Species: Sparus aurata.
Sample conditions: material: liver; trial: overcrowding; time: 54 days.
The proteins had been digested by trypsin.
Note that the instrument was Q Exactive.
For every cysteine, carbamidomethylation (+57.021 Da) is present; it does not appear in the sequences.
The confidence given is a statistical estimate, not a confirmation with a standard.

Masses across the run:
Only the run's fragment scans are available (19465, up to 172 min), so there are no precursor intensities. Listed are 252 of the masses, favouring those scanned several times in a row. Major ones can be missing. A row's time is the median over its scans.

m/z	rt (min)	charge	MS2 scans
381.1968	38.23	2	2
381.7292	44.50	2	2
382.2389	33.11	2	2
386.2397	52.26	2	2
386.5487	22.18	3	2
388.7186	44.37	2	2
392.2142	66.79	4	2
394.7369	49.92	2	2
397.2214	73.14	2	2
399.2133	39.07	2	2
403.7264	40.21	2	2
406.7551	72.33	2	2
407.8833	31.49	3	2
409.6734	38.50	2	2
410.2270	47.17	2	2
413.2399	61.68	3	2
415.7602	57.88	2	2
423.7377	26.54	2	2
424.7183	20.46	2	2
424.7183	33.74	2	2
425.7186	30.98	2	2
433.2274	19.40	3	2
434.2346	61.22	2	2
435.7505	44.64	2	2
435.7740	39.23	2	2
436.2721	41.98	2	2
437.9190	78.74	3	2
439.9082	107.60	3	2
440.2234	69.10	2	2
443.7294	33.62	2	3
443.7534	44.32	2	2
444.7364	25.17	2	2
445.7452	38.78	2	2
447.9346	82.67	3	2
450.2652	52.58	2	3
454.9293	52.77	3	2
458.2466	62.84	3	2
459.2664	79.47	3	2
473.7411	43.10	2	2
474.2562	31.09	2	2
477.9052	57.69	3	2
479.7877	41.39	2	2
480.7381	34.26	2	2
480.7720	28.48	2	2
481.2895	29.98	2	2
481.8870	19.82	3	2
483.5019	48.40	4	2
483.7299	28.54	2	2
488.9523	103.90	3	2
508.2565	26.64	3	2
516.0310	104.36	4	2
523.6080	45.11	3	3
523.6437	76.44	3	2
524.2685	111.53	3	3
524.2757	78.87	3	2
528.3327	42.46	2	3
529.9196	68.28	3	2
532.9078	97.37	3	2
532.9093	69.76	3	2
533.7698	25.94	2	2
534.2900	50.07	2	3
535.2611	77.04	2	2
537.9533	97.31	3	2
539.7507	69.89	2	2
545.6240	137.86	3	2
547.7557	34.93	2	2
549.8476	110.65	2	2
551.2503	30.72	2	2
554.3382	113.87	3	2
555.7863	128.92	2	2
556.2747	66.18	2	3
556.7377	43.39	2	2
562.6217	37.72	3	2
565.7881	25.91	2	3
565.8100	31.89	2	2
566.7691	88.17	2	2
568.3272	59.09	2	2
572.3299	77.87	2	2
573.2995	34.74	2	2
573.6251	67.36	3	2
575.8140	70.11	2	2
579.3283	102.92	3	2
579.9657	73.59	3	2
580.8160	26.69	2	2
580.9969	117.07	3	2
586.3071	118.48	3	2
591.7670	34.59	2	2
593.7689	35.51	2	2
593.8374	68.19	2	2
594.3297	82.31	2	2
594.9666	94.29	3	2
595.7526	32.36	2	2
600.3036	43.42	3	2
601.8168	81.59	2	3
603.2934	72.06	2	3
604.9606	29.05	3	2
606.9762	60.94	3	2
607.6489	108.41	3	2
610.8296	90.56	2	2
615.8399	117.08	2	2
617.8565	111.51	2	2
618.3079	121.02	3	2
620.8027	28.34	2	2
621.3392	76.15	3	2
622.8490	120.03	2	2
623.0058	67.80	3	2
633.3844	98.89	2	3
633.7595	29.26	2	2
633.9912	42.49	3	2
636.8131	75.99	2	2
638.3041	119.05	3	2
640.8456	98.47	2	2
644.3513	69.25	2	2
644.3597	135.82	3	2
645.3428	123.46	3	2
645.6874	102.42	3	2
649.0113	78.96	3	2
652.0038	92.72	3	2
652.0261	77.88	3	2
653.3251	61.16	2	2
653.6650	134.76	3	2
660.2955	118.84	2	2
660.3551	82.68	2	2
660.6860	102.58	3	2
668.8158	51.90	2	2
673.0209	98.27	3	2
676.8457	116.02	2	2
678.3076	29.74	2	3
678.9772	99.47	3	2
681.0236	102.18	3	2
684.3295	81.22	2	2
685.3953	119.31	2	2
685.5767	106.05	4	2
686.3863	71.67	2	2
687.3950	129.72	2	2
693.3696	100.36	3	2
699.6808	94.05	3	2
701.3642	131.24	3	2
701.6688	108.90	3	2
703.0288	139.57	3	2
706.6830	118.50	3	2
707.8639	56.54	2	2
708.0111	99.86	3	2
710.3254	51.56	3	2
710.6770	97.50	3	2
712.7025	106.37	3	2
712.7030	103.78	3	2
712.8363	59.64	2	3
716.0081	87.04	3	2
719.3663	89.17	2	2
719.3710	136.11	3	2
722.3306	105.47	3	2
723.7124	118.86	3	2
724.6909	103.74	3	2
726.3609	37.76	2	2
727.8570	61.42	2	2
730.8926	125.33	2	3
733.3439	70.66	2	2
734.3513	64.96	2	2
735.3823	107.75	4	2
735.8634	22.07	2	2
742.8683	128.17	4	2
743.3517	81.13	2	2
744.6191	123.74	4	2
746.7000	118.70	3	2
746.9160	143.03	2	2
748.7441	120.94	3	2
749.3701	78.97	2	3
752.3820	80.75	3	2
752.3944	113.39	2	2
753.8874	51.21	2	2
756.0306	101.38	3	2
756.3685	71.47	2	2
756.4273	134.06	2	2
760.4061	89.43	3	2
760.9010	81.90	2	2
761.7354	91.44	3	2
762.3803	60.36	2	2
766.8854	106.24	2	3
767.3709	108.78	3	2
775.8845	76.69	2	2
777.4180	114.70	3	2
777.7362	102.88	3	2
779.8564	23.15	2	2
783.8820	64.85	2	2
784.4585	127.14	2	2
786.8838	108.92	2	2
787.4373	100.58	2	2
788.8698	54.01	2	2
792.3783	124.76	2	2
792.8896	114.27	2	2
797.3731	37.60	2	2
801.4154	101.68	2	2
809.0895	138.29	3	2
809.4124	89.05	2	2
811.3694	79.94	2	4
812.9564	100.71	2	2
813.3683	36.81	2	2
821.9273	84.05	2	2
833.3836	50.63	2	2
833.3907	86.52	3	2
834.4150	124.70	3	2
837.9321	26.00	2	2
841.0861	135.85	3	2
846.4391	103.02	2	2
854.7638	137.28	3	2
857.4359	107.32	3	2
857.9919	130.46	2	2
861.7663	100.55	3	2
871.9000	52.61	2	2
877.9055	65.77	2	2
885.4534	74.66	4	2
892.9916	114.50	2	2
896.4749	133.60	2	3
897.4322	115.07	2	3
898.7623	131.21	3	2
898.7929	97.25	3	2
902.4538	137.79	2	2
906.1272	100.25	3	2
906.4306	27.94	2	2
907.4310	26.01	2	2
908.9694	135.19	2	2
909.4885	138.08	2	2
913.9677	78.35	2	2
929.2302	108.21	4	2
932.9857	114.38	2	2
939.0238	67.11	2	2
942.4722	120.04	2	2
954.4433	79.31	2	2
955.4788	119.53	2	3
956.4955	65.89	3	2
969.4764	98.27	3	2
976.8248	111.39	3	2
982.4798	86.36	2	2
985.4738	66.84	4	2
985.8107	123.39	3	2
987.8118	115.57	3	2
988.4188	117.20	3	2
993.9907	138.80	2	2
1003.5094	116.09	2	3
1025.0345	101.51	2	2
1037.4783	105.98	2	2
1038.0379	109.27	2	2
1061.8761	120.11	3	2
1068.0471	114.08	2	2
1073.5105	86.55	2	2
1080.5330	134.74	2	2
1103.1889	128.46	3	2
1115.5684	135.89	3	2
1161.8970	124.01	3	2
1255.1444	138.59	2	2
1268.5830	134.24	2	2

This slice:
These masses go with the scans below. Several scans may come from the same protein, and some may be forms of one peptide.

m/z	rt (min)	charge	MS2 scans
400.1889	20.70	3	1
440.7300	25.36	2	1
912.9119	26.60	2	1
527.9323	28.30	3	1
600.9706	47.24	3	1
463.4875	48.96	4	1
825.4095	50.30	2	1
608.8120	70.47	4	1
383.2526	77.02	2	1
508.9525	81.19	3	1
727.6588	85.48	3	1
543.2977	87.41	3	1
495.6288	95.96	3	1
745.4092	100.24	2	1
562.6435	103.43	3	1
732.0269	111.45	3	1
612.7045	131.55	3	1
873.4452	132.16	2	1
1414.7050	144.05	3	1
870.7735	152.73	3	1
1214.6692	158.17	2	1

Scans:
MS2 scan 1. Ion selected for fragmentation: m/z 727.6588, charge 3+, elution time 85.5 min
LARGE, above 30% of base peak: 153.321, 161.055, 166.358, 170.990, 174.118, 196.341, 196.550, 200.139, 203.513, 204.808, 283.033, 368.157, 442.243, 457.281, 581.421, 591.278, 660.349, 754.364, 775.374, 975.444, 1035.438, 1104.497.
Peak labels: 591.278 -> y4 | 660.349 -> b5 | 775.374 -> b6 | 1104.497 -> b9
Shortlist:
- IRQFDDAEEEEDIWEEK, probability 0.90
Source protein: Protein phosphatase 6, regulatory subunit 2a (PPP6R2, A0A671Y9Z8)

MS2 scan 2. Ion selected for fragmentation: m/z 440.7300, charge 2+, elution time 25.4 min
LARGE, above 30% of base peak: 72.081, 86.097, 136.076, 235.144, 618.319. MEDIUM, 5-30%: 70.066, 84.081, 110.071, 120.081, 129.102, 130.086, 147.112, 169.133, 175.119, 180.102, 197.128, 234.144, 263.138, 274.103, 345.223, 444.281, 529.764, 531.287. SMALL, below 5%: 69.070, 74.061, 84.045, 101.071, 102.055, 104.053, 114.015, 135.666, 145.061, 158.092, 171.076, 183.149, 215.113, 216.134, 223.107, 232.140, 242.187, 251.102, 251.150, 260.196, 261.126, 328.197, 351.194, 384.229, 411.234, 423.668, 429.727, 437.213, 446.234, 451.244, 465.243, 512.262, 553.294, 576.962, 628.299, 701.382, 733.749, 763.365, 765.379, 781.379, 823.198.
Peak labels: 175.119 -> y1 | 232.140 -> y2 | 345.223 -> y3 | 531.287 -> y5 | 618.319 -> y6 | 781.379 -> y7 | 263.138 -> b2 | 158.092 -> y1-NH3 | 215.113 -> y2-NH3 | 328.197 -> y3-NH3 | 763.365 -> y7-H2O | 235.144 -> a2 | 145.061 -> internal SG | 223.107 -> internal YS-CO | 251.102 -> internal YS | 274.103 -> internal SGE | 72.081 -> imm. V | 84.045 -> imm. E-H2O | 86.097 -> imm. L/I | 102.055 -> imm. E | 136.076 -> imm. Y
Shortlist:
- VYSGEIGR, probability 0.99
Source protein: NADPH--cytochrome P450 reductase (POR, A0A671WZZ0)

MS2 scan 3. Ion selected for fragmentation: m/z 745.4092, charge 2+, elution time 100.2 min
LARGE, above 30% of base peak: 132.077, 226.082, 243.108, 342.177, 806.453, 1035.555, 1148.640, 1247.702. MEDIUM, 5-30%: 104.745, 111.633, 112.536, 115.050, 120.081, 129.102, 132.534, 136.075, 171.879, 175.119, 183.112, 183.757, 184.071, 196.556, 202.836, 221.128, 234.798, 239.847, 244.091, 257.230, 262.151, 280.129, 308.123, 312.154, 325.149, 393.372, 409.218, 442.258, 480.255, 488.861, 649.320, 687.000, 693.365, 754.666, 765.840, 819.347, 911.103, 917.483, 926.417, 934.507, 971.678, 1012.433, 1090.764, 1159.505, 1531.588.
Peak labels: 175.119 -> y1 | 262.151 -> y2 | 409.218 -> y3 | 480.255 -> y4 | 693.365 -> y6 | 806.453 -> y7 | 934.507 -> y8 | 1035.555 -> y9 | 1148.640 -> y10 | 1247.702 -> y11 | 243.108 -> b2 | 342.177 -> b3 | 917.483 -> y8-NH3 | 226.082 -> b2-NH3 | 325.149 -> b3-NH3 | 120.081 -> imm. F
Shortlist:
- NQVLTQLNVAFSR, probability 0.99
Source protein: NADPH--cytochrome P450 reductase (POR, A0A671WZZ0)

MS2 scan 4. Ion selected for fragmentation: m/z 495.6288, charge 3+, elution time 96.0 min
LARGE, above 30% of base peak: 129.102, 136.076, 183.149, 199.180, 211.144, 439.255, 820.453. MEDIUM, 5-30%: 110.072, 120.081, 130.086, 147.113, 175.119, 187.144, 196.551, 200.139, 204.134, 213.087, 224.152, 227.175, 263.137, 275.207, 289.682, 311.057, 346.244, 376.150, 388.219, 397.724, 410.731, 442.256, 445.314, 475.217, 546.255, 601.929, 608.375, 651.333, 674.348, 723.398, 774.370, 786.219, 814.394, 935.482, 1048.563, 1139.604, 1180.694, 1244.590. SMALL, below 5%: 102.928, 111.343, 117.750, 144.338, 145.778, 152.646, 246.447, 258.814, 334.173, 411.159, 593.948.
Peak labels: 147.113 -> y1 | 275.207 -> y2 | 346.244 -> y3 | 445.314 -> y4 | 608.375 -> y5 | 723.398 -> y6 | 820.453 -> y7 | 410.731 -> y7²⁺ | 935.482 -> y8 | 1048.563 -> y9 | 227.175 -> b2 | 129.102 -> y1-H2O | 130.086 -> y1-NH3 | 199.180 -> a2 | 334.173 -> internal YVA | 376.150 -> internal PDY | 439.255 -> internal PILD | 475.217 -> internal PDYV | 546.255 -> internal PDYVA | 651.333 -> internal PILDPD | 674.348 -> internal PDYVAK | 136.076 -> imm. Y
Shortlist:
- LLPILDPDYVAKK, probability 0.99
Source protein: Short chain dehydrogenase/reductase family 16C, member 5a (SDR16C5, A0A671UCQ9)

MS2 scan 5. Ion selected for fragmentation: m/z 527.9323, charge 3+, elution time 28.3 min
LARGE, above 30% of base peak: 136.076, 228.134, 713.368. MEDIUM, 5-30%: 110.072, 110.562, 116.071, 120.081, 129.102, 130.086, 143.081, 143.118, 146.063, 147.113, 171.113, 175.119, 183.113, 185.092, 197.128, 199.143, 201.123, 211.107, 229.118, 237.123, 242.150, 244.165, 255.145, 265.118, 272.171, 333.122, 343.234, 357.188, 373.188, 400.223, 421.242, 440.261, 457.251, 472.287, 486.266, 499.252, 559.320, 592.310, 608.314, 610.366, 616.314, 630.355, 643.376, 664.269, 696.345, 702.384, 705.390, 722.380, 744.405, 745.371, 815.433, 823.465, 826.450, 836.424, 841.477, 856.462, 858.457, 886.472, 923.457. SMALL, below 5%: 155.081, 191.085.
Peak labels: no assignments
Shortlist: unidentified

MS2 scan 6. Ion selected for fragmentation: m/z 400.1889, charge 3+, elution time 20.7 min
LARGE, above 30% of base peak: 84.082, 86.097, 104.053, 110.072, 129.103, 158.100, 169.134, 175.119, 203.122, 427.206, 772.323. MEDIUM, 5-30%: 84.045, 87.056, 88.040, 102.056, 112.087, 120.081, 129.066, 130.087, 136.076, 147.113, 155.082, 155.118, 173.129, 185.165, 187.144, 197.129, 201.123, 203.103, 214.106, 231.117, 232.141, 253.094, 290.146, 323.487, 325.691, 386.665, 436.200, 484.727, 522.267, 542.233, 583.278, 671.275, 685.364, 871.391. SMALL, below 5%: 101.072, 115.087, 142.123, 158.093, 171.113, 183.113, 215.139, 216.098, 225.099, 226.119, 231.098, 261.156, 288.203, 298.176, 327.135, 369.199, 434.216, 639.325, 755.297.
Peak labels: 175.119 -> y1 | 290.146 -> y2 | 427.206 -> y3 | 214.106 -> y3²⁺ | 542.233 -> y4 | 671.275 -> y5 | 772.323 -> y6 | 386.665 -> y6²⁺ | 871.391 -> y7 | 436.200 -> y7²⁺ | 484.727 -> y8²⁺ | 323.487 -> y8³⁺ | 231.117 -> b2 | 158.093 -> y1-NH3 | 327.135 -> y5-H2O²⁺ | 755.297 -> y6-NH3 | 203.122 -> a2 | 169.134 -> internal VP-CO | 173.129 -> internal VT-CO | 183.113 -> internal VT-H2O | 197.129 -> internal VP | 201.123 -> internal VT | 203.103 -> internal TE-CO | 225.099 -> internal DH-CO | 231.098 -> internal TE | 253.094 -> internal DH | 298.176 -> internal PVT | 84.045 -> imm. E-H2O | 88.040 -> imm. D | 102.056 -> imm. E | 104.053 -> imm. M | 110.072 -> imm. H | 112.087 -> imm. R-NH3
Shortlist:
- MVPVTEDHDR, probability 0.99
Source protein: Biliverdin reductase B (BLVRB, A0A671VDX8)

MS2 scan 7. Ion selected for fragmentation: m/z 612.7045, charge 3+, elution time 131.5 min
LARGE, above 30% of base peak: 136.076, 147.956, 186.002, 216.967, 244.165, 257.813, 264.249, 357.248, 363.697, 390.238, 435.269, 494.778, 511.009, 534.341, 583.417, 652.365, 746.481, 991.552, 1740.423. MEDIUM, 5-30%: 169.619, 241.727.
Peak labels: 244.165 -> y2 | 357.248 -> y3 | 583.417 -> y5 | 746.481 -> y6 | 435.269 -> b4 | 534.341 -> b5 | 991.552 -> b9 | 390.238 -> internal YLL | 136.076 -> imm. Y
Shortlist:
- IIHAVLTDQVYLLLPK, probability 0.90
Source protein: Short chain dehydrogenase/reductase family 16C, member 5a (SDR16C5, A0A671UCQ9)

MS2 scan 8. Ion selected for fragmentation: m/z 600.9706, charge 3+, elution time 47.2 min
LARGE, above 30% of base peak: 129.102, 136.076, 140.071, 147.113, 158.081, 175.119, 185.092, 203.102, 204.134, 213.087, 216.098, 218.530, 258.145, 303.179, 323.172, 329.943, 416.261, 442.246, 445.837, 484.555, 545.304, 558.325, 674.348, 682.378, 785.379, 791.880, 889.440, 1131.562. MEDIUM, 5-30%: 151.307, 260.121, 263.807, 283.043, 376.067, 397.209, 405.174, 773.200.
Peak labels: 175.119 -> y1 | 303.179 -> y2 | 416.261 -> y3 | 545.304 -> y4 | 674.348 -> y5 | 889.440 -> y7 | 1131.562 -> y9 | 785.379 -> y6-NH3 | 213.087 -> b2-H2O | 203.102 -> a2 | 682.378 -> internal PDKVEL
Shortlist:
- ETPDKVELSQEELQR, probability 0.99
Source protein: Periodic tryptophan protein 1 homolog (PWP1, A0A671UJ54)

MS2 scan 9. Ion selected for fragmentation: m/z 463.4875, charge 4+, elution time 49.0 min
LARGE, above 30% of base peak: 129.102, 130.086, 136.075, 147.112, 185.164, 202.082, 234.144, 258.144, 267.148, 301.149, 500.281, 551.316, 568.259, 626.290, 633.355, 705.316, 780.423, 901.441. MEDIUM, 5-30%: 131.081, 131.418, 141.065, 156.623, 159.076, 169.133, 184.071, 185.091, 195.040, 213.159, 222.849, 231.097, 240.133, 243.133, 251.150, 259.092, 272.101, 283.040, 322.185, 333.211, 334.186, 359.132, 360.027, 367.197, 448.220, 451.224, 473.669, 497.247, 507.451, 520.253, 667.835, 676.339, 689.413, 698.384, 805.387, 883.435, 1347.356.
Peak labels: 147.112 -> y1 | 568.259 -> y4 | 705.316 -> y5 | 901.441 -> y7 | 451.224 -> y7²⁺ | 301.149 -> y7³⁺ | 676.339 -> y11²⁺ | 213.159 -> b2 | 129.102 -> y1-H2O | 130.086 -> y1-NH3 | 258.144 -> y2-H2O | 883.435 -> y7-H2O | 185.164 -> a2 | 322.185 -> internal ALH | 334.186 -> internal HPV | 497.247 -> internal PVHY | 626.290 -> internal PVHYE | 136.075 -> imm. Y
Shortlist:
- VLGTEEALHPVHYEEK, probability 0.90
Source protein: Amine oxidase (mao, A0A671TPY8)

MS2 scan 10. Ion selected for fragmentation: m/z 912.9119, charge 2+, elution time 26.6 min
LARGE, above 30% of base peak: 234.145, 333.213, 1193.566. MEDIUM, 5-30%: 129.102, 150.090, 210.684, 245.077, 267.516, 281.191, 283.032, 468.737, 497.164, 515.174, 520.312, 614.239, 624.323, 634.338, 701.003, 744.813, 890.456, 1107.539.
Peak labels: 234.145 -> y2 | 333.213 -> y3 | 634.338 -> y6 | 890.456 -> y8 | 1193.566 -> y11 | 245.077 -> b2 | 129.102 -> y1-H2O | 515.174 -> b5-H2O | 614.239 -> b6-H2O
Shortlist:
- EDSNSVSTDQQDSVVSK, probability 0.90
Source protein: Nucleotide exchange factor SIL1 (sil1, A0A671VB29)

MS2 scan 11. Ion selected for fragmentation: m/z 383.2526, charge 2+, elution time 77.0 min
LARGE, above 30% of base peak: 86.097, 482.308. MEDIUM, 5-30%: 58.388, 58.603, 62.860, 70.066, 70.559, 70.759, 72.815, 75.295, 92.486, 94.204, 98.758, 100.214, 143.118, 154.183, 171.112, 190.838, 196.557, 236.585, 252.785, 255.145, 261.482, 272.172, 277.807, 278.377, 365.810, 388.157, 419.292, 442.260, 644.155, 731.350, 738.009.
Peak labels: 272.172 -> y2 | 482.308 -> y4 | 171.112 -> b2 | 255.145 -> y2-NH3 | 143.118 -> a2 | 70.066 -> imm. P | 86.097 -> imm. L/I
Shortlist:
- GLLPLPR, probability 0.95
Source protein: Amine oxidase (mao, A0A671TPY8)

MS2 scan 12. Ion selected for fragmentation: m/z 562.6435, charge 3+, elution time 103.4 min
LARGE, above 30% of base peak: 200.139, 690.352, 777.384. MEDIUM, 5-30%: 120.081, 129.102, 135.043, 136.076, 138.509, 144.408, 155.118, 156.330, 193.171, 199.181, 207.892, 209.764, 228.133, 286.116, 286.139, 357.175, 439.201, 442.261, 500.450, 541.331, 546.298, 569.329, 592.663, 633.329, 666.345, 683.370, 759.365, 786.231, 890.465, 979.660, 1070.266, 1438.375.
Peak labels: 546.298 -> y6 | 633.329 -> y7 | 690.352 -> y8 | 777.384 -> y9 | 890.465 -> y10 | 228.133 -> b2 | 683.370 -> b7 | 759.365 -> y9-H2O | 666.345 -> b7-NH3 | 200.139 -> a2 | 286.139 -> internal GEV | 357.175 -> internal AGEV
Shortlist:
- NIAGEVVLISGSGSGIGR, probability 0.90
Source protein: Short chain dehydrogenase/reductase family 16C, member 5a (SDR16C5, A0A671UCQ9)

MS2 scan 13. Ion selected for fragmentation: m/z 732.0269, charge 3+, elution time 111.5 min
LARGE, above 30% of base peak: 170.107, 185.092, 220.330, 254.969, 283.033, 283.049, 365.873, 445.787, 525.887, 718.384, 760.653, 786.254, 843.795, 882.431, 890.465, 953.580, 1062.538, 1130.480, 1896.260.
Peak labels: 1062.538 -> y9 | 890.465 -> y15²⁺ | 185.092 -> b2 | 718.384 -> internal PSRYIT
Shortlist:
- SPDDPSRYITPNELADLYK, probability 0.60
- anything else, probability 0.40
Source protein: phosphopyruvate hydratase (eno1b, A0A671XLL4), if the peptide is right

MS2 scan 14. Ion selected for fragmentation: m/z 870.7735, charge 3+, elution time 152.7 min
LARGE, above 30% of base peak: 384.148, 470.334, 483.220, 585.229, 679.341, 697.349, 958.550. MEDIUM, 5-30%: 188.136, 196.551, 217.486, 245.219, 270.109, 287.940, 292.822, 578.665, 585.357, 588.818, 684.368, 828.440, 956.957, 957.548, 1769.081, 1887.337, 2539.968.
Peak labels: no assignments
Shortlist: no peptide assigned

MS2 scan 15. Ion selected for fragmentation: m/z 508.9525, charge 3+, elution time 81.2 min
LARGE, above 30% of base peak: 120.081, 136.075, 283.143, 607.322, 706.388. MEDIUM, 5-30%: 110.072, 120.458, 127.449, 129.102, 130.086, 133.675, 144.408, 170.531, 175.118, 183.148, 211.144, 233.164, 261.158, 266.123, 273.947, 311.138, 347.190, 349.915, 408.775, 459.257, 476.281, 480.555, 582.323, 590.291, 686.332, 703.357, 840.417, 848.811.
Peak labels: 347.190 -> y3 | 703.357 -> y6 | 840.417 -> y7 | 582.323 -> y10²⁺ | 261.158 -> b2 | 459.257 -> b4 | 129.102 -> y1-H2O | 130.086 -> y1-NH3 | 686.332 -> y6-NH3 | 233.164 -> a2 | 183.148 -> internal PL-CO | 211.144 -> internal PL | 266.123 -> internal HQ | 110.072 -> imm. H | 120.081 -> imm. F
Shortlist:
- IFTPLLHQVEAEK, probability 0.99
Source protein: Glucose-6-phosphate 1-dehydrogenase (G6PD, A0A671XWC8)

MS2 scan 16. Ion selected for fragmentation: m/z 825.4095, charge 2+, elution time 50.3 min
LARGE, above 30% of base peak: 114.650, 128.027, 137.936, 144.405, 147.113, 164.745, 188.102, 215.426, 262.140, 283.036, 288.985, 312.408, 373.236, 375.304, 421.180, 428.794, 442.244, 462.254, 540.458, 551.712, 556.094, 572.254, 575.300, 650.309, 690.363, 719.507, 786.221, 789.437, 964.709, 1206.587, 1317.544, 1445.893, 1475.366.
Peak labels: 147.113 -> y1 | 262.140 -> y2 | 462.254 -> y4 | 690.363 -> y6 | 789.437 -> y7 | 575.300 -> y10²⁺ | 1206.587 -> y11
Shortlist:
- IDQSGNM[+15.9949]VVVETVDK, probability 0.99
Source protein: Amine oxidase (mao, A0A671TPY8)

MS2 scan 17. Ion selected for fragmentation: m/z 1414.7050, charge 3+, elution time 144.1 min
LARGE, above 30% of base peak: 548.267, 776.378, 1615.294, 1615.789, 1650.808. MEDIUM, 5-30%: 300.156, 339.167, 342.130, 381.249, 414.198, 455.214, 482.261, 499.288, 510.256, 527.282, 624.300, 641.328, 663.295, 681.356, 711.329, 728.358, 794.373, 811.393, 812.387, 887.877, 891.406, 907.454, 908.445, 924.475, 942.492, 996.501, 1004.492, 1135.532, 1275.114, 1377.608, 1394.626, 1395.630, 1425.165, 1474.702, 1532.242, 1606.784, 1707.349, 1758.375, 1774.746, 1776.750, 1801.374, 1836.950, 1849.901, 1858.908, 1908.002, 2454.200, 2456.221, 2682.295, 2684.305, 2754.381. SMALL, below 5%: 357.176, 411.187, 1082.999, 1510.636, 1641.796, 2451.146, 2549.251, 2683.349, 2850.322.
Peak labels: 548.267 -> y5 | 663.295 -> y6 | 776.378 -> y7 | 891.406 -> y8 | 1004.492 -> y9 | 1135.532 -> y10 | 1394.626 -> y12 | 1082.999 -> y18²⁺ | 2549.251 -> y22 | 1275.114 -> y22²⁺ | 1425.165 -> y25²⁺ | 1474.702 -> y26²⁺ | 1615.294 -> y29²⁺ | 1650.808 -> y30²⁺ | 1707.349 -> y31²⁺ | 1801.374 -> y33²⁺ | 300.156 -> b3 | 414.198 -> b4 | 527.282 -> b5 | 641.328 -> b6 | 728.358 -> b7 | 942.492 -> b9 | 1377.608 -> y12-NH3 | 1606.784 -> y29-NH3²⁺ | 1641.796 -> y30-H2O²⁺ | 1849.901 -> y34-NH3²⁺ | 510.256 -> b5-NH3 | 624.300 -> b6-NH3 | 711.329 -> b7-NH3 | 811.393 -> b8-H2O | 812.387 -> b8-NH3 | 924.475 -> b9-H2O | 996.501 -> b10-NH3 | 499.288 -> a5 | 339.167 -> internal ENI-H2O | 357.176 -> internal ENI | 381.249 -> internal PALV | 1395.630 -> y12 iso1 | 1615.789 -> y29²⁺ iso1
Shortlist:
- AVENINSTIAPALVGQDVSVVEQERIDQMMLDLDGTENK, probability 0.99
Source protein: phosphopyruvate hydratase (eno1b, A0A671XLL4)

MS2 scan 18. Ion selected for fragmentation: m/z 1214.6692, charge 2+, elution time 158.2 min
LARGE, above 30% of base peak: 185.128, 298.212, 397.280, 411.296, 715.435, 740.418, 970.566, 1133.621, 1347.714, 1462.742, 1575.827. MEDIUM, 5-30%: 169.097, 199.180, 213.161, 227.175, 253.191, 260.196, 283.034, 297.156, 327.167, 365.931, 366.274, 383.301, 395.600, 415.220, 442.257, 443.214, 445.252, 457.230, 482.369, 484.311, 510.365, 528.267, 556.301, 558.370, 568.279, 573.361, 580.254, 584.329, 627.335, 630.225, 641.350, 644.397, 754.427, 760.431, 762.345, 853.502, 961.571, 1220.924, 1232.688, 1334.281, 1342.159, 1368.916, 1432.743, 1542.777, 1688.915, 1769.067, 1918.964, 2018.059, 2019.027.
Peak labels: 260.196 -> y2 | 573.361 -> y5 | 644.397 -> y6 | 715.435 -> y7 | 961.571 -> y9 | 1133.621 -> y11 | 1232.688 -> y12 | 1347.714 -> y13 | 1462.742 -> y14 | 1575.827 -> y15 | 1688.915 -> y16 | 1918.964 -> y18 | 185.128 -> b2 | 298.212 -> b3 | 411.296 -> b4 | 510.365 -> b5 | 740.418 -> b7 | 853.502 -> b8 | 484.311 -> y4-H2O | 383.301 -> a4 | 482.369 -> a5 | 199.180 -> internal II-CO | 213.161 -> internal IV | 227.175 -> internal II | 397.280 -> internal AIIV | 443.214 -> internal IVDD | 457.230 -> internal DDII
Shortlist:
- IAIIVDDIIDDVGDFVAAAEILK, probability 0.99
Source protein: Phosphoribosyl pyrophosphate synthetase associated protein 1 (PRPSAP1, A0A671YLQ3)

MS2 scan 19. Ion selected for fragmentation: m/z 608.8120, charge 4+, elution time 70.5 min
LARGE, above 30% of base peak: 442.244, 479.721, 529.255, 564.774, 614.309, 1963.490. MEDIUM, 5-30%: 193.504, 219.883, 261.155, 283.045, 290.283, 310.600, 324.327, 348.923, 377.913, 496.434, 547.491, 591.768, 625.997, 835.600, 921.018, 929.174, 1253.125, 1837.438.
Peak labels: 261.155 -> y2 | 479.721 -> b8²⁺ | 529.255 -> b9²⁺ | 564.774 -> b10²⁺ | 614.309 -> b11²⁺
Shortlist:
- IRYESGDHVAVFPTNDSALVNK, probability 0.60
- anything else, probability 0.40
Source protein: NADPH--cytochrome P450 reductase (POR, A0A671WZZ0), if the peptide is right

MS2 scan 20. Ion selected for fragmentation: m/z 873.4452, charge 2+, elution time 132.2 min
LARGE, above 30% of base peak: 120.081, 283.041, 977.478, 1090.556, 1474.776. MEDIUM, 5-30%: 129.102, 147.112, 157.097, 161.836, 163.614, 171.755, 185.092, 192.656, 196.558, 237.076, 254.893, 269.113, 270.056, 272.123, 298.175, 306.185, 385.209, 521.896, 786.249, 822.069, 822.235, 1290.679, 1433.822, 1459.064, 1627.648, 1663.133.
Peak labels: 147.112 -> y1 | 977.478 -> y9 | 1090.556 -> y10 | 1290.679 -> y12 | 1474.776 -> y14 | 272.123 -> b3 | 129.102 -> y1-H2O | 385.209 -> internal PSSL
Shortlist:
- GDVPSSLLSEATEELAK, probability 0.90
Source protein: Macrophage migration inhibitory factor (MIF, A0A671UYP2)

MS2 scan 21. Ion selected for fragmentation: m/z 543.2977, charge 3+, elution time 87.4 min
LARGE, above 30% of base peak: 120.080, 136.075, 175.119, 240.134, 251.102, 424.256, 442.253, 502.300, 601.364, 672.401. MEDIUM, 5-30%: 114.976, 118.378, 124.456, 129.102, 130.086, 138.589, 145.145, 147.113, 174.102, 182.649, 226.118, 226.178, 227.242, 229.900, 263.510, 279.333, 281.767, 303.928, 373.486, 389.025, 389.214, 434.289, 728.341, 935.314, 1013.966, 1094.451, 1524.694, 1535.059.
Peak labels: 175.119 -> y1 | 389.214 -> y3 | 502.300 -> y4 | 601.364 -> y5 | 672.401 -> y6 | 240.134 -> b3 | 424.256 -> b5 | 136.075 -> imm. Y
Shortlist:
- APAAIGPYSQAVLVDR, probability 0.90
Source protein: 2-iminobutanoate/2-iminopropanoate deaminase (RIDA, A0A671VBT4)

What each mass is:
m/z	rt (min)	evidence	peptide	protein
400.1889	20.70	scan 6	MVPVTEDHDR	BLVRB
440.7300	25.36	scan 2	VYSGEIGR	POR
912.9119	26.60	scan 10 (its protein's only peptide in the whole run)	EDSNSVSTDQQDSVVSK	sil1 (rests on one peptide)
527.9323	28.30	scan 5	not assigned	-
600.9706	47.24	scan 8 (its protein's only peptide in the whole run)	ETPDKVELSQEELQR	PWP1 (rests on one peptide)
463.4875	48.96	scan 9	VLGTEEALHPVHYEEK	mao
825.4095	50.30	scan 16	IDQSGNM[+15.9949]VVVETVDK	mao
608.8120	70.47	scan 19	IRYESGDHVAVFPTNDSALVNK (uncertain)	POR, if the peptide is right
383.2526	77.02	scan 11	GLLPLPR	mao
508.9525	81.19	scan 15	IFTPLLHQVEAEK	G6PD
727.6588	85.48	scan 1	IRQFDDAEEEEDIWEEK	PPP6R2
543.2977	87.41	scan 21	APAAIGPYSQAVLVDR	RIDA
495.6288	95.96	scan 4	LLPILDPDYVAKK	SDR16C5
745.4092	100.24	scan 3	NQVLTQLNVAFSR	POR
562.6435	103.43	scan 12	NIAGEVVLISGSGSGIGR	SDR16C5
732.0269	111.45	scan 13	SPDDPSRYITPNELADLYK (uncertain)	eno1b, if the peptide is right
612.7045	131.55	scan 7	IIHAVLTDQVYLLLPK	SDR16C5
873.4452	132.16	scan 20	GDVPSSLLSEATEELAK	MIF
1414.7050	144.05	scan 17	AVENINSTIAPALVGQDVSVVEQERIDQMMLDLDGTENK	eno1b
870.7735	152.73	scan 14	not assigned	-
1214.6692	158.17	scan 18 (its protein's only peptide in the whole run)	IAIIVDDIIDDVGDFVAAAEILK	PRPSAP1 (rests on one peptide)

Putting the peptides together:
- Scans 2 and 3: 2 peptides of NADPH--cytochrome P450 reductase (POR, A0A671WZZ0). These scans cover residues 261-268 and 587-599 of its 680 residues. Scan 19 may belong here too.
- Scans 4, 7 and 12: 3 peptides of Short chain dehydrogenase/reductase family 16C, member 5a (SDR16C5, A0A671UCQ9). These scans cover residues 33-50 and 237-265 of its 306 residues.
- Scans 9, 11 and 16: 3 peptides of Amine oxidase (mao, A0A671TPY8). These scans cover residues 289-303, 422-437 and 567-573 of its 574 residues.